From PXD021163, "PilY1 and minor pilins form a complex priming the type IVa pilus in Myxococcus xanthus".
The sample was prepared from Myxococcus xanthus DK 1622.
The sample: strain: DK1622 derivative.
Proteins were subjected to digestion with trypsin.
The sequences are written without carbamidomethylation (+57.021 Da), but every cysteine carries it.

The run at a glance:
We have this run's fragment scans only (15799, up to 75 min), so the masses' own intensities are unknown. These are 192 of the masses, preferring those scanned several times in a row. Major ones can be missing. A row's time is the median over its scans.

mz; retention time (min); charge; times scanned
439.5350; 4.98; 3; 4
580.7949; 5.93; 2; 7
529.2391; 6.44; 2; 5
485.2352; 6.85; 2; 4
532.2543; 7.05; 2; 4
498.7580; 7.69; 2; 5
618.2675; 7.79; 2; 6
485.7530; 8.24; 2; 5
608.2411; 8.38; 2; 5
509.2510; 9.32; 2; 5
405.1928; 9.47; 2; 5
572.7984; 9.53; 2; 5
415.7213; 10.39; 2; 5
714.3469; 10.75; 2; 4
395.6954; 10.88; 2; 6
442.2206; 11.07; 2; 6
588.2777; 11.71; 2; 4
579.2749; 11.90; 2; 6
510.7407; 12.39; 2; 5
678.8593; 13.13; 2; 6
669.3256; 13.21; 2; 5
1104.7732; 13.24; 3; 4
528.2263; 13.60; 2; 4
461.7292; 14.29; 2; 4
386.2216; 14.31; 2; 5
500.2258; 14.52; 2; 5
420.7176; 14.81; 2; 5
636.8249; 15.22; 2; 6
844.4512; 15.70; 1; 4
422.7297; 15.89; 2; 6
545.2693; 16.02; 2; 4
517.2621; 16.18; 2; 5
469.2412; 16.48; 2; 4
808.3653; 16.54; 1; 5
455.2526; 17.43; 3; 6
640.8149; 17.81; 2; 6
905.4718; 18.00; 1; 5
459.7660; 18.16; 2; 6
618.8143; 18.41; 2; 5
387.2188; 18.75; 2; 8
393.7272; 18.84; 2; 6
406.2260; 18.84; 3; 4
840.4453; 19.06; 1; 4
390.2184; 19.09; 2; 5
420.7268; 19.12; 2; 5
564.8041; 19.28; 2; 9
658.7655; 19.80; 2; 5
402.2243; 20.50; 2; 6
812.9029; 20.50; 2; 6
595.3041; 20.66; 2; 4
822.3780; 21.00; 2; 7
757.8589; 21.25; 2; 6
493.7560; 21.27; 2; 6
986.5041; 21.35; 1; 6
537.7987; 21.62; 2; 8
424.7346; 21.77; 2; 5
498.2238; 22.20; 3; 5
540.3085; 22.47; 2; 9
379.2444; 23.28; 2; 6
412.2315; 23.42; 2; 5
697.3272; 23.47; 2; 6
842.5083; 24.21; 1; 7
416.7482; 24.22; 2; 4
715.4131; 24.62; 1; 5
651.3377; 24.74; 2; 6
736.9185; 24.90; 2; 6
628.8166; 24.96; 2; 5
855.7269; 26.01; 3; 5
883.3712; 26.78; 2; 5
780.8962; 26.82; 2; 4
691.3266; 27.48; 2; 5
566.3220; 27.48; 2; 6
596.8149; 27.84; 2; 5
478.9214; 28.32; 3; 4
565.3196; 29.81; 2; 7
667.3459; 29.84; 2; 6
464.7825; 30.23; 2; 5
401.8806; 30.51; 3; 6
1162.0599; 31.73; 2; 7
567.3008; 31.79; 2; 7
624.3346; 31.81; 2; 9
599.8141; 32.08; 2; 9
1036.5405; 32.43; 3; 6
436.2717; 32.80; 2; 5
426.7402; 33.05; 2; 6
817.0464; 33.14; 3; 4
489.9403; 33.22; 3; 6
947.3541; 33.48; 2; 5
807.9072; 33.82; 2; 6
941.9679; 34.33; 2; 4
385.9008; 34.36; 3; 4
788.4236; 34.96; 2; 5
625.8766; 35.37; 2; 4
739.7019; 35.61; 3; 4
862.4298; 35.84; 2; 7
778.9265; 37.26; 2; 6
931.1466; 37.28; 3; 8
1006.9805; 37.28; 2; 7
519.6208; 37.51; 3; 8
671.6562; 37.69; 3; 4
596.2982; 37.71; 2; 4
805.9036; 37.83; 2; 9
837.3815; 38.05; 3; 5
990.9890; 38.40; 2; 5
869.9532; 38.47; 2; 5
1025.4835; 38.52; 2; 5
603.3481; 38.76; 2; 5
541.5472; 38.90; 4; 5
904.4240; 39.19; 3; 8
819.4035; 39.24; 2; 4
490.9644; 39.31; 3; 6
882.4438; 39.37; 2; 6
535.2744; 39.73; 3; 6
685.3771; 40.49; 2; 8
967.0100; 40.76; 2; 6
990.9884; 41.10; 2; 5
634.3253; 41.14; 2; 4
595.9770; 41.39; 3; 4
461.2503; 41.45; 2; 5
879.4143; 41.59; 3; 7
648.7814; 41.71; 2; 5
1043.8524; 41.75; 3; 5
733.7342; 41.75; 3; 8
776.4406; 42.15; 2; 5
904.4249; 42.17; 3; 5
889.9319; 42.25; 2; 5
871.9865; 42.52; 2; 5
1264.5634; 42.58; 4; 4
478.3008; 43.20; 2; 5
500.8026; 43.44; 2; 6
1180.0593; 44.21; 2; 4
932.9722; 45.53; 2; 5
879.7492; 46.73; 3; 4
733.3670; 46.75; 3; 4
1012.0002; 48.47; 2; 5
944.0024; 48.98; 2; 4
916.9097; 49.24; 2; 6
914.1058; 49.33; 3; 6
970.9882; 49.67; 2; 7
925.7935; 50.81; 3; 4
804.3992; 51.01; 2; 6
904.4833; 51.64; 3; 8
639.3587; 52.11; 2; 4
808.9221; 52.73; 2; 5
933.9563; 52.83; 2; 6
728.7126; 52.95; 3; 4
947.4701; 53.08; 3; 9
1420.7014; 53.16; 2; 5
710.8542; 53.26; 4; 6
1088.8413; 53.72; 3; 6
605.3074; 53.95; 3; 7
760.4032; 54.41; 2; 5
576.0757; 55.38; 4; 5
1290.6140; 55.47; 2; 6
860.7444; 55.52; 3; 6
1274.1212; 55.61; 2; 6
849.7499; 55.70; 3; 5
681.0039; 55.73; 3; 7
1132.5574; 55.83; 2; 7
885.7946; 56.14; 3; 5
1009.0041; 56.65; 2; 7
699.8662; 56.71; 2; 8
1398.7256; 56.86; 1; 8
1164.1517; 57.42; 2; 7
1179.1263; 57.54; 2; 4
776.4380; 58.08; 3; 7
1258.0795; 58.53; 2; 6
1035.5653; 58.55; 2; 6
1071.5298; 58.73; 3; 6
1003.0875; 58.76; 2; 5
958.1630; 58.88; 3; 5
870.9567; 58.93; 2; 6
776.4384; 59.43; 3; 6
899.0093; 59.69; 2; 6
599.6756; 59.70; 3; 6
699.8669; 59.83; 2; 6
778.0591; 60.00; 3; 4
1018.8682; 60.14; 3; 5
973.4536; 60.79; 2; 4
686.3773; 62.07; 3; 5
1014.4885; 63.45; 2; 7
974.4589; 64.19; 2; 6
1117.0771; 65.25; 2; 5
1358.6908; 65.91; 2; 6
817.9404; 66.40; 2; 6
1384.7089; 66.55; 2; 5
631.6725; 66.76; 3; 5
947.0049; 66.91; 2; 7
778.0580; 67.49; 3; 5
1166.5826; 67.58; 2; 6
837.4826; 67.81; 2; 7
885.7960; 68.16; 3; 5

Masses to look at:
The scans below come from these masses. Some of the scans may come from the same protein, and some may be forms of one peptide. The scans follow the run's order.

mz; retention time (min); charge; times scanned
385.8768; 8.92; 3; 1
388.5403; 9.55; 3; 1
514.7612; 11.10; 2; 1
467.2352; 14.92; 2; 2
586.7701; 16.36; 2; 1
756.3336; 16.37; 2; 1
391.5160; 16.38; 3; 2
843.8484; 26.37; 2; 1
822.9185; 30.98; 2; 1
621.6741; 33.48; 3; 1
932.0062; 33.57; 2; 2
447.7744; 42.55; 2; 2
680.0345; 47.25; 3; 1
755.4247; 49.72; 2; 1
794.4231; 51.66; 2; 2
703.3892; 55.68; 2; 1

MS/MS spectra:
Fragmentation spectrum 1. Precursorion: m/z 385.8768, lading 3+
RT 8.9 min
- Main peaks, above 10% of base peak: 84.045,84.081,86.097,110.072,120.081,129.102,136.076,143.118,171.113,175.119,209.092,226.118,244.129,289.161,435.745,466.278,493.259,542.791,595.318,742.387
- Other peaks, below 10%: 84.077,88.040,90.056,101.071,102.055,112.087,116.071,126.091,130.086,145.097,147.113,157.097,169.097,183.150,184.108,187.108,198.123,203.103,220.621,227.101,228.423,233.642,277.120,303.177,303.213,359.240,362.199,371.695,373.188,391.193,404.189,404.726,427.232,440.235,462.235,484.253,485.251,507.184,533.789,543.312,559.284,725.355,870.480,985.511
Peaks accounted for: y1 +R at 175.119; y2 +K at 303.213; y3 +Y at 466.278; y3^2 at 233.642; y4 +E at 595.318; y5 +F at 742.387; y5^2 at 371.695; y6 +K at 870.480; y6^2 at 435.745; y7 +D at 985.511; y7^2 at 493.259; y8^2 +V at 542.791; y8^3 at 362.199; b2 +AV at 171.113; y4-H2O^2 at 289.161; y5-NH3 at 725.355; y6-NH3^2 at 427.232; y7-H2O^2 at 484.253; y8-H2O^2 at 533.789; a2 at 143.118; DK internal at 244.129; FE internal at 277.120; E-H2O immonium at 84.045; K-NH3 immonium at 84.081; D immonium at 88.040; E immonium at 102.055; R-NH3 immonium at 112.087; F immonium at 120.081; Y immonium at 136.076
Match: AVDKFEYKR
How sure: very high, 99%
Source protein: RNA polymerase sigma factor RpoD (rpoD, P17531)

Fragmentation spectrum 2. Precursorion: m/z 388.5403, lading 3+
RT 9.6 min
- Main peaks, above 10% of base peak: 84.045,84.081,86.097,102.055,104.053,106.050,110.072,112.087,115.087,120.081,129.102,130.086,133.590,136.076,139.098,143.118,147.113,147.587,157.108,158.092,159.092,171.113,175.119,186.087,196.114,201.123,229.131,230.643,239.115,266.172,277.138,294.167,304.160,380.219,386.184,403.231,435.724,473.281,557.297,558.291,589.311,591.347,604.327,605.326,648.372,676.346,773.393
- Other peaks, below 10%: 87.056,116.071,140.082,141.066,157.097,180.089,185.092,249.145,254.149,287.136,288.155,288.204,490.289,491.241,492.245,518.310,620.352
Peaks accounted for: y1 +R at 175.119; y2 +E at 304.160; y3 +V at 403.231; y4 +W at 589.311; y5 +S at 676.346; y6 +P at 773.393; y7^2 +P at 435.724; b2 +RH at 294.167; b2^2 at 147.587; b3^2 +P at 196.114; b5^2 +PS at 288.155; y1-H2O at 157.108; y1-NH3 at 158.092; y2-NH3 at 287.136; b2-NH3 at 277.138; b5-H2O at 557.297; a2 at 266.172; E-H2O immonium at 84.045; E immonium at 102.055; H immonium at 110.072; R-NH3 immonium at 112.087; W immonium at 159.092
Match: RHPPSWVER
How sure: very high, 99%
Source protein: Peptidase, M19 (Membrane dipeptidase) family (MXAN_3273, Q1D7A1)

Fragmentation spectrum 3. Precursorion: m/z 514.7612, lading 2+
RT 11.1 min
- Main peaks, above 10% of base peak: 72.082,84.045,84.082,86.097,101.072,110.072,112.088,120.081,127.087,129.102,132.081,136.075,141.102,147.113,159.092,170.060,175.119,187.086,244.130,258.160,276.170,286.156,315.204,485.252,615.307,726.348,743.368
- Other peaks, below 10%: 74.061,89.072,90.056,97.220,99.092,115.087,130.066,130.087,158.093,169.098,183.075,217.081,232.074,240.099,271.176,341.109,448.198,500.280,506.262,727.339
Peaks accounted for: y1 +K at 147.113; y3 +PA at 315.204; y5 +NA at 500.280; y6 +D at 615.307; y7 +Q at 743.368; b2 +VW at 286.156; y1-H2O at 129.102; y1-NH3 at 130.087; y7-NH3 at 726.348; a2 at 258.160; V immonium at 72.082; Q-NH3 immonium at 84.045; K-NH3 immonium at 84.082; Q immonium at 101.072; W immonium at 159.092
Match: VWQDNAPAK
How sure: very high, 98%
Source protein: Dipeptidyl-peptidase (MXAN_0870, Q1DDZ2)

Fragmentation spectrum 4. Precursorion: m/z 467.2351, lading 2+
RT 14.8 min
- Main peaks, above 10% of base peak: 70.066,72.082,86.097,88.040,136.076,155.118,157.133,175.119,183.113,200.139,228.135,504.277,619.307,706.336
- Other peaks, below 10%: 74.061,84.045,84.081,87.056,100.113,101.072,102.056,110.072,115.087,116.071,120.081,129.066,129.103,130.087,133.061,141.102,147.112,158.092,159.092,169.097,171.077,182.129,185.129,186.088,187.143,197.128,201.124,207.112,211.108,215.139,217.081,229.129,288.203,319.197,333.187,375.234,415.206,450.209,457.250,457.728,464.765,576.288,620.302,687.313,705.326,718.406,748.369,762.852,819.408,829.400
Peaks accounted for: y1 +R at 175.119; y2 +L at 288.203; y3 +S at 375.234; y4 +E at 504.277; y5 +D at 619.307; y6 +S at 706.336; b2 +NL at 228.135; y1-NH3 at 158.092; b2-NH3 at 211.108; a1 at 87.056; a2 at 200.139; LS-H2O internal at 183.113; LS internal at 201.124; ES internal at 217.081; E-H2O immonium at 84.045; L/I immonium at 86.097; D immonium at 88.040; E immonium at 102.056
Match: NLSDESLR
How sure: very high, 99%
Source protein: Peptidase, M19 (Membrane dipeptidase) family (MXAN_3273, Q1D7A1)

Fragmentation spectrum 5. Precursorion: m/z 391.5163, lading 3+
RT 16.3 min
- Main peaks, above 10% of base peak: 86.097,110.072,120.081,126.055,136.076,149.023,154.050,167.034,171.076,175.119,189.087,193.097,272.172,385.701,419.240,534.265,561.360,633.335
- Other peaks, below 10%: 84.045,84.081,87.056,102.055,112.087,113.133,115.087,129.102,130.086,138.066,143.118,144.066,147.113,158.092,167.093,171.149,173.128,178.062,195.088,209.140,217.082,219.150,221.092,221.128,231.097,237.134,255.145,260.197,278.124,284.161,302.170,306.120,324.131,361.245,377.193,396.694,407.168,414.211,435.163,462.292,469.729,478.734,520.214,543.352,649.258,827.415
Peaks accounted for: y1 +R at 175.119; y2 +P at 272.172; y3 +F at 419.240; y4 +D at 534.265; y5 +V at 633.335; y6^2 +H at 385.701; y7 +G at 827.415; y7^2 at 414.211; y8^2 +E at 478.734; b2 +SE at 217.082; y1-NH3 at 158.092; y2-NH3 at 255.145; y8-H2O^2 at 469.729; a2 at 189.087; EGH-H2O internal at 306.120; EGH internal at 324.131; E-H2O immonium at 84.045; E immonium at 102.055; H immonium at 110.072; R-NH3 immonium at 112.087; F immonium at 120.081
Match: SEEGHVDFPR
How sure: very high, 99%
Source protein: Peptidase, M19 (Membrane dipeptidase) family (MXAN_3273, Q1D7A1)

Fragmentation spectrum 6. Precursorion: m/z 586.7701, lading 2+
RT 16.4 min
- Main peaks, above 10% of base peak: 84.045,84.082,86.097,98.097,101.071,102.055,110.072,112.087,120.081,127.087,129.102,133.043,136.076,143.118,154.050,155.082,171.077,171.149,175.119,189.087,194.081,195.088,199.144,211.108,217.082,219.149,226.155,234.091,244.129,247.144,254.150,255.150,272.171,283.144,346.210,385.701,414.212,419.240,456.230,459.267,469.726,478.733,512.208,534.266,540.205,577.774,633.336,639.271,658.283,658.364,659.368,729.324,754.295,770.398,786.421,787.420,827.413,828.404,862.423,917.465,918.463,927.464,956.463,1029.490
The same neutral mass as scan 5, at another charge and at about the same time. Shared peaks include scan 5's y2, y3, y4, y5, y6^2, y7, y7^2 and y8^2.
Peaks accounted for: y1 +R at 175.119; y2 +P at 272.171; y3 +F at 419.240; y4 +D at 534.266; y5 +V at 633.336; y6 +H at 770.398; y6^2 at 385.701; y7 +G at 827.413; y7^2 at 414.212; y8 +E at 956.463; y8^2 at 478.733; b2 +SE at 217.082; b5 +EGH at 540.205; b6 +V at 639.271; b7 +D at 754.295; y8-H2O^2 at 469.726; a2 at 189.087; a5 at 512.208; GH internal at 195.088; E-H2O immonium at 84.045; E immonium at 102.055; H immonium at 110.072; R-NH3 immonium at 112.087; F immonium at 120.081
Match: SEEGHVDFPR
How sure: very high, 99%
Source protein: Peptidase, M19 (Membrane dipeptidase) family (MXAN_3273, Q1D7A1)

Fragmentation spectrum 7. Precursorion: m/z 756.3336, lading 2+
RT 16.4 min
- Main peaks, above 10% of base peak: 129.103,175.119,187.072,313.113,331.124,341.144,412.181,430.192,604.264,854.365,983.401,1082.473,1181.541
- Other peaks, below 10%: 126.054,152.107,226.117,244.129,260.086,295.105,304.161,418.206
Peaks accounted for: y1 +R at 175.119; y2 +E at 304.161; y3 +N at 418.206; y5 +GE at 604.264; y7 +SY at 854.365; y8 +E at 983.401; y9 +V at 1082.473; y10 +V at 1181.541; b2 +AD at 187.072; b4 +GS at 331.124; b5 +V at 430.192; b4-H2O at 313.113; b5-H2O at 412.181; GSV-H2O internal at 226.117; GSV internal at 244.129; DGS internal at 260.086
Match: ADGSVVESYGENER
How sure: very high, 99%
Source protein: Conserved domain protein (MXAN_1193, Q1DD21)

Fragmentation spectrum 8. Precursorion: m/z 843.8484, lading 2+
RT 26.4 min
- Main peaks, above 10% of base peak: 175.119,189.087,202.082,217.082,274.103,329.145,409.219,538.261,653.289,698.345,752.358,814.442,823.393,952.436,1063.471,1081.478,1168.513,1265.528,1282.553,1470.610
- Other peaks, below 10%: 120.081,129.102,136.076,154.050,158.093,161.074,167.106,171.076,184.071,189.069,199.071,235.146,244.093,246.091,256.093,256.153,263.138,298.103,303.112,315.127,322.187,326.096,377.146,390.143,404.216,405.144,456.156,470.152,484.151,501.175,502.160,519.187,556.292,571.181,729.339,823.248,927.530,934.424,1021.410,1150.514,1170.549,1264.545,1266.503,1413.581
Peaks accounted for: y1 +R at 175.119; y2 +F at 322.187; y3 +S at 409.219; y4 +E at 538.261; y5 +D at 653.289; y6 +V at 752.358; y7 +A at 823.393; y8 +E at 952.436; y9 +E at 1081.478; y10 +S at 1168.513; y11 +N at 1282.553; y13 +GM at 1470.610; b2 +SE at 217.082; b3 +G at 274.103; b4 +M at 405.144; b5 +N at 519.187; y1-NH3 at 158.093; y8-H2O at 934.424; y9-H2O at 1063.471; y11-H2O at 1264.545; y11-NH3 at 1265.528; b2-H2O at 199.071; b3-H2O at 256.093; b5-H2O at 501.175; b5-NH3 at 502.160; a2 at 189.087; a4 at 377.146; GM-CO internal at 161.074; NS-H2O internal at 184.071; GM internal at 189.069; NS internal at 202.082; MN internal at 246.091; GMN internal at 303.112; GMNS internal at 390.143; F immonium at 120.081
Match: SEGMNSEEAVDESFR
How sure: very high, 99%
Source protein: Membrane protein (MXAN_0441, Q1DF62)

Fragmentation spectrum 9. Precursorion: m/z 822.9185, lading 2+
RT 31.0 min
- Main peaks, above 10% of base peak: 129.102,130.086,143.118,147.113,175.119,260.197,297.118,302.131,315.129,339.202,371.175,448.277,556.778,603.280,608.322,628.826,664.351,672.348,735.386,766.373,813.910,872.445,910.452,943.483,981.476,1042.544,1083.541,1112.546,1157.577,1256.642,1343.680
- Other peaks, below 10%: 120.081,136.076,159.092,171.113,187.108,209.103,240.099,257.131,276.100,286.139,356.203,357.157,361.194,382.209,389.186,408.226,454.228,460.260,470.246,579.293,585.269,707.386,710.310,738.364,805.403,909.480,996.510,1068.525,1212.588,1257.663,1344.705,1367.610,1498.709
Peaks accounted for: y1 +K at 147.113; y2 +L at 260.197; y4 +ST at 448.277; y6 +SE at 664.351; y7 +A at 735.386; y8 +H at 872.445; y9 +A at 943.483; y10 +V at 1042.544; y11 +D at 1157.577; y11^2 at 579.293; y12 +V at 1256.642; y12^2 at 628.826; y13 +S at 1343.680; y13^2 at 672.348; y15^2 +GM at 766.373; b2 +LG at 171.113; b4 +MS at 389.186; b6 +VD at 603.280; b9 +VAH at 910.452; b10 +A at 981.476; b11 +S at 1068.525; b15 at 1498.709; y1-H2O at 129.102; y1-NH3 at 130.086; b4-H2O at 371.175; b5-H2O at 470.246; b6-H2O at 585.269; b14-H2O at 1367.610; a2 at 143.118; prec-H2O^2 at 813.910; SV internal at 187.108; AH internal at 209.103; GMS internal at 276.100; DVA internal at 286.139
Match: LGMSVDVAHASESTLK
How sure: very high, 99%
Source protein: Peptidase, M19 (Membrane dipeptidase) family (MXAN_3273, Q1D7A1)

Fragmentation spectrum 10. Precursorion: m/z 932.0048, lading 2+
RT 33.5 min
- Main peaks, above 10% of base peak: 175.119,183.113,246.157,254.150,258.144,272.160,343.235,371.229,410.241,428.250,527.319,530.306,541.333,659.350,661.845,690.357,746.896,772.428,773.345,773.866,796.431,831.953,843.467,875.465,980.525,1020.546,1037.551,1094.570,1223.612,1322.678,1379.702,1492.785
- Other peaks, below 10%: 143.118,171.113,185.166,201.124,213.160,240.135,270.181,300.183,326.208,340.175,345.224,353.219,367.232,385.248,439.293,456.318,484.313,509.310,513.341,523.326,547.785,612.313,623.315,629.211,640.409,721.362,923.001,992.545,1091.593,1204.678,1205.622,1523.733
Peaks accounted for: y1 +R at 175.119; y2 +A at 246.157; y3 +V at 345.224; y5 +GQ at 530.306; y6 +E at 659.350; y7 +I at 772.428; y8 +A at 843.467; y9 +H at 980.525; y10 +G at 1037.551; y11 +G at 1094.570; y11^2 at 547.785; y12 +E at 1223.612; y12^2 at 612.313; y13 +V at 1322.678; y13^2 at 661.845; y14 +G at 1379.702; y14^2 at 690.357; y15 +L at 1492.785; y15^2 at 746.896; y16^2 +V at 796.431; y17^2 +A at 831.953; y18^2 +S at 875.465; b2 +LS at 201.124; b3 +A at 272.160; b4 +V at 371.229; b5 +L at 484.313; b6 +G at 541.333; b7 +V at 640.409; b11 at 1020.546; b12 +A at 1091.593; b13 +I at 1204.678; b2-H2O at 183.113; b3-H2O at 254.150; b4-H2O at 353.219; b6-H2O at 523.326; a4 at 343.235; a5 at 456.318; a6 at 513.341; prec-H2O^2 at 923.001; AV-CO internal at 143.118; AV internal at 171.113; VL-CO internal at 185.166; VL internal at 213.160; SAV-H2O internal at 240.135; SAV internal at 258.144; VLG internal at 270.181
Match: LSAVLGVEGGHAIEGQVAR
How sure: very high, 99%
Source protein: Peptidase, M19 (Membrane dipeptidase) family (MXAN_3273, Q1D7A1)

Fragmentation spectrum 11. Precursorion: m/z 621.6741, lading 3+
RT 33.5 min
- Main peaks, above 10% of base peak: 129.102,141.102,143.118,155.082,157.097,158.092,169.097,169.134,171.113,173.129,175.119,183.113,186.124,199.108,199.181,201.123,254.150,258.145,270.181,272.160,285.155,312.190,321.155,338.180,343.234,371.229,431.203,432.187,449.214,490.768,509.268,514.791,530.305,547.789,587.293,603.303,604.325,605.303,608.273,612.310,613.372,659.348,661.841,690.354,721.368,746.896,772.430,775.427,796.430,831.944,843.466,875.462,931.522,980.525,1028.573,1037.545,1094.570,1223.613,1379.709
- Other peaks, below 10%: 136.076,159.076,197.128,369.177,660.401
Same neutral mass as scan 10, at another charge and at about the same time. The peaks in common include scan 10's y12^2, y13^2, y14, y14^2, y15^2, y16^2, y17^2 and y18^2.
Peaks accounted for: y1 +R at 175.119; y5 at 530.305; y6 +E at 659.348; y7 +I at 772.430; y8 +A at 843.466; y9 +H at 980.525; y9^2 at 490.768; y10 +G at 1037.545; y11 +G at 1094.570; y11^2 at 547.789; y12 +E at 1223.613; y12^2 at 612.310; y13^2 +V at 661.841; y14 +G at 1379.709; y14^2 at 690.354; y15^2 +L at 746.896; y16^2 +V at 796.430; y17^2 +A at 831.944; y18^2 +S at 875.462; b2 +LS at 201.123; b3 +A at 272.160; b4 +V at 371.229; y1-NH3 at 158.092; y12-H2O^2 at 603.303; b2-H2O at 183.113; b3-H2O at 254.150; a2 at 173.129; a4 at 343.234; GV-CO internal at 129.102; AV-CO internal at 143.118; GV internal at 157.097; SA internal at 159.076; AV internal at 171.113; SAV internal at 258.145; VLG internal at 270.181; GQV internal at 285.155
Match: LSAVLGVEGGHAIEGQVAR
How sure: very high, 99%
Source protein: Peptidase, M19 (Membrane dipeptidase) family (MXAN_3273, Q1D7A1)

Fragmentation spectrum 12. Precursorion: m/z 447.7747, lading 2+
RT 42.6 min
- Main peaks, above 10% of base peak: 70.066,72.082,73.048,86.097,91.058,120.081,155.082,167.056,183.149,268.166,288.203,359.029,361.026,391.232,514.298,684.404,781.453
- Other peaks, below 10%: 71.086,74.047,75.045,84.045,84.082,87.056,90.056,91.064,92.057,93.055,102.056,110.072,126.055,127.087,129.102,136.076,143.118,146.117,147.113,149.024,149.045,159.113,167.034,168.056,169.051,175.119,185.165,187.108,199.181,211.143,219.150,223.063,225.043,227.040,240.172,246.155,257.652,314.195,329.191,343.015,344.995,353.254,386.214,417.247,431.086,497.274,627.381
Peaks accounted for: y1 +R at 175.119; y2 +L at 288.203; y3 +E at 417.247; y4 +P at 514.298; y4^2 at 257.652; y5 +L at 627.381; y5^2 at 314.195; y6 +G at 684.404; y7 +P at 781.453; y7^2 at 391.232; b2 +LP at 211.143; b3 +G at 268.166; y4-NH3 at 497.274; a2 at 183.149; a3 at 240.172; PG-CO internal at 127.087; PG internal at 155.082; P immonium at 70.066; E-H2O immonium at 84.045; L/I immonium at 86.097; E immonium at 102.056
Match: LPGLPELR
How sure: very high, 99%
Source protein: Large ribosomal subunit protein uL10 (rplJ, Q1D7U5)

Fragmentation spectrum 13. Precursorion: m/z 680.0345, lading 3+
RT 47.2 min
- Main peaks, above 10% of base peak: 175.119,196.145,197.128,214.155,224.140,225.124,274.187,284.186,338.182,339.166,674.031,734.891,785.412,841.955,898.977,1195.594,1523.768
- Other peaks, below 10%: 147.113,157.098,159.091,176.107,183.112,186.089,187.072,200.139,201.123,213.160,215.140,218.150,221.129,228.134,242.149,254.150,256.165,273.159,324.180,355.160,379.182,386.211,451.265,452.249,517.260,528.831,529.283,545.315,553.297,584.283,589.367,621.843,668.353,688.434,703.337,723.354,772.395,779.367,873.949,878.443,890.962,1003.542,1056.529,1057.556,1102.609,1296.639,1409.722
Peaks accounted for: y1 +R at 175.119; y2 +V at 274.187; y4 +RD at 545.315; y4^2 at 273.159; y10^2 at 621.843; y12^2 +PE at 734.891; y13^2 +T at 785.412; y14^2 +L at 841.955; y15^2 +N at 898.977; b2 +QL at 242.149; b2-H2O at 224.140; b2-NH3 at 225.124; b3-H2O at 338.182; b3-NH3 at 339.166; b4-H2O at 451.265; b4-NH3 at 452.249; b5-NH3 at 553.297; b15-H2O^2 at 873.949; a2 at 214.155; prec-H2O^3 at 674.031; LT-H2O internal at 197.128; LN-CO internal at 200.139; VL internal at 213.160; LT internal at 215.140; LN internal at 228.134; PEQ internal at 355.160
Match: QLNLTPEQLEVLDRDVR
How sure: very high, 99%
Source protein: RNA polymerase sigma factor RpoD (rpoD, P17531)

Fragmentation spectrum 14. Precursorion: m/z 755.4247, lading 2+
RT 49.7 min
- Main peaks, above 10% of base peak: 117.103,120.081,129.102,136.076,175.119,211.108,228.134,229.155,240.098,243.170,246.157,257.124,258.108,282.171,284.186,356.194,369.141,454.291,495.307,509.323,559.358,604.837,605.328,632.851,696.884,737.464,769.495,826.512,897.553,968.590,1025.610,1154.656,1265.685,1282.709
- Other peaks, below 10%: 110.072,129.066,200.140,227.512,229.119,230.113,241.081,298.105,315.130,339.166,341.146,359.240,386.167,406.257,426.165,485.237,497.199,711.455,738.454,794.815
Peaks accounted for: y1 +R at 175.119; y2 +A at 246.157; y3 +L at 359.240; y5 +SL at 559.358; y7 +PL at 769.495; y8 +G at 826.512; y9 +A at 897.553; y10 +A at 968.590; y11 +G at 1025.610; y12 +E at 1154.656; y13 +Q at 1282.709; b2 +VQ at 228.134; b3 +Q at 356.194; b4 +E at 485.237; y13-NH3 at 1265.685; y13-H2O^2 at 632.851; y14-H2O^2 at 696.884; b2-NH3 at 211.108; b3-NH3 at 339.166; a2 at 200.140; GA internal at 129.066; QE-CO internal at 230.113; QE-H2O internal at 240.098; QQ internal at 257.124; QE internal at 258.108; QEG internal at 315.130; QQE internal at 386.167
Match: VQQEGAAGPLSLLAR
How sure: very high, 99%
Source protein: Membrane protein (MXAN_0441, Q1DF62)

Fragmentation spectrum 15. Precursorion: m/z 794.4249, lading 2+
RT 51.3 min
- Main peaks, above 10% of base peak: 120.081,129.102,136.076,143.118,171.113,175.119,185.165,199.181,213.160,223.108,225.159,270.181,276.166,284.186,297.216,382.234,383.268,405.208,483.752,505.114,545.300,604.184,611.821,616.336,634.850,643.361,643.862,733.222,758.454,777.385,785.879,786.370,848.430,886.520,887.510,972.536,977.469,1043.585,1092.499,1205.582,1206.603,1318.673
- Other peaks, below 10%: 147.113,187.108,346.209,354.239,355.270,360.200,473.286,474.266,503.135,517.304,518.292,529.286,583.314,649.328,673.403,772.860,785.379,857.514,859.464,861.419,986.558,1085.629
Peaks accounted for: y1 +R at 175.119; y2 +T at 276.166; y3 +E at 405.208; y4 +L at 518.292; y5 +M at 649.328; y6 +Q at 777.385; y7 +A at 848.430; y8 +E at 977.469; y9 +D at 1092.499; y10 +I at 1205.582; y11 +L at 1318.673; b2 +AV at 171.113; b3 +V at 270.181; b4 +L at 383.268; a2 at 143.118; a4 at 355.270; VL-CO internal at 185.165; VL internal at 213.160
Match: AVVLIDEAQMLETR
How sure: very high, 99%
Source protein: General secretion pathway protein A (MXAN_5765, Q1D0C1)

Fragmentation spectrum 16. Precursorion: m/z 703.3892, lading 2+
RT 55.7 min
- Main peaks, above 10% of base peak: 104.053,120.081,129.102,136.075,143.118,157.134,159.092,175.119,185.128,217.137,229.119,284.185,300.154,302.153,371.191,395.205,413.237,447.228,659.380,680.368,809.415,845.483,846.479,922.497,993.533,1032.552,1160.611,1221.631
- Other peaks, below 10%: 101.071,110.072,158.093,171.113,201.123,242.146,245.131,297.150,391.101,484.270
Peaks accounted for: y1 +R at 175.119; y3 +GY at 395.205; y6 +TLA at 680.368; y7 +E at 809.415; y8 +L at 922.497; y9 +A at 993.533; y11 +DL at 1221.631; b2 +AI at 185.128; b3 +D at 300.154; b4 +L at 413.237; b5 +A at 484.270; y1-NH3 at 158.093; a2 at 157.134; ID-CO internal at 201.123; ID internal at 229.119; Y immonium at 136.075
Match: AIDLALETLAGYR
How sure: very high, 99%
Source protein: Peptidase, M16 (Pitrilysin) family (MXAN_0792, Q1DE68)

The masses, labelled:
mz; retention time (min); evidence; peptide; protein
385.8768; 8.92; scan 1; AVDKFEYKR; rpoD
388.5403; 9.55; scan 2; RHPPSWVER; Peptidase, M19 (Membrane dipeptidase) family (Q1D7A1)
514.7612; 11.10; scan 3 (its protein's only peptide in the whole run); VWQDNAPAK; Dipeptidyl-peptidase (Q1DDZ2) (rests on one peptide)
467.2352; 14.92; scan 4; NLSDESLR; Peptidase, M19 (Membrane dipeptidase) family (Q1D7A1)
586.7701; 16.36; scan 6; SEEGHVDFPR; Peptidase, M19 (Membrane dipeptidase) family (Q1D7A1)
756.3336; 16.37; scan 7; ADGSVVESYGENER; Conserved domain protein (Q1DD21)
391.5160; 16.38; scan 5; SEEGHVDFPR; Peptidase, M19 (Membrane dipeptidase) family (Q1D7A1)
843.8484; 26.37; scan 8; SEGMNSEEAVDESFR; Membrane protein (Q1DF62)
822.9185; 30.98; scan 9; LGMSVDVAHASESTLK; Peptidase, M19 (Membrane dipeptidase) family (Q1D7A1)
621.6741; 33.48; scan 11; LSAVLGVEGGHAIEGQVAR; Peptidase, M19 (Membrane dipeptidase) family (Q1D7A1)
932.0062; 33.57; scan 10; LSAVLGVEGGHAIEGQVAR; Peptidase, M19 (Membrane dipeptidase) family (Q1D7A1)
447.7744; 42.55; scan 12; LPGLPELR; rplJ
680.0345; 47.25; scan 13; QLNLTPEQLEVLDRDVR; rpoD
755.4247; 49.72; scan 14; VQQEGAAGPLSLLAR; Membrane protein (Q1DF62)
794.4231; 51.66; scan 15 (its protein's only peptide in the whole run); AVVLIDEAQMLETR; General secretion pathway protein A (Q1D0C1) (rests on one peptide)
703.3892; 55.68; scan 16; AIDLALETLAGYR; Peptidase, M16 (Pitrilysin) family (Q1DE68)

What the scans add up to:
- Scans 1 and 13: 2 peptides of RNA polymerase sigma factor RpoD (rpoD, P17531). These scans cover residues 417-433 and 510-518 of its 708 residues.
- Scans 2, 4, 5, 6, 9, 10 and 11: 5 peptides of Peptidase, M19 (Membrane dipeptidase) family (MXAN_3273, Q1D7A1). These scans cover residues 51-60, 141-159, 208-223, 249-256 and 330-338 of its 354 residues.
- Scans 8 and 14: 2 peptides of Membrane protein (MXAN_0441, Q1DF62). These scans cover residues 504-518 and 584-598 of its 989 residues.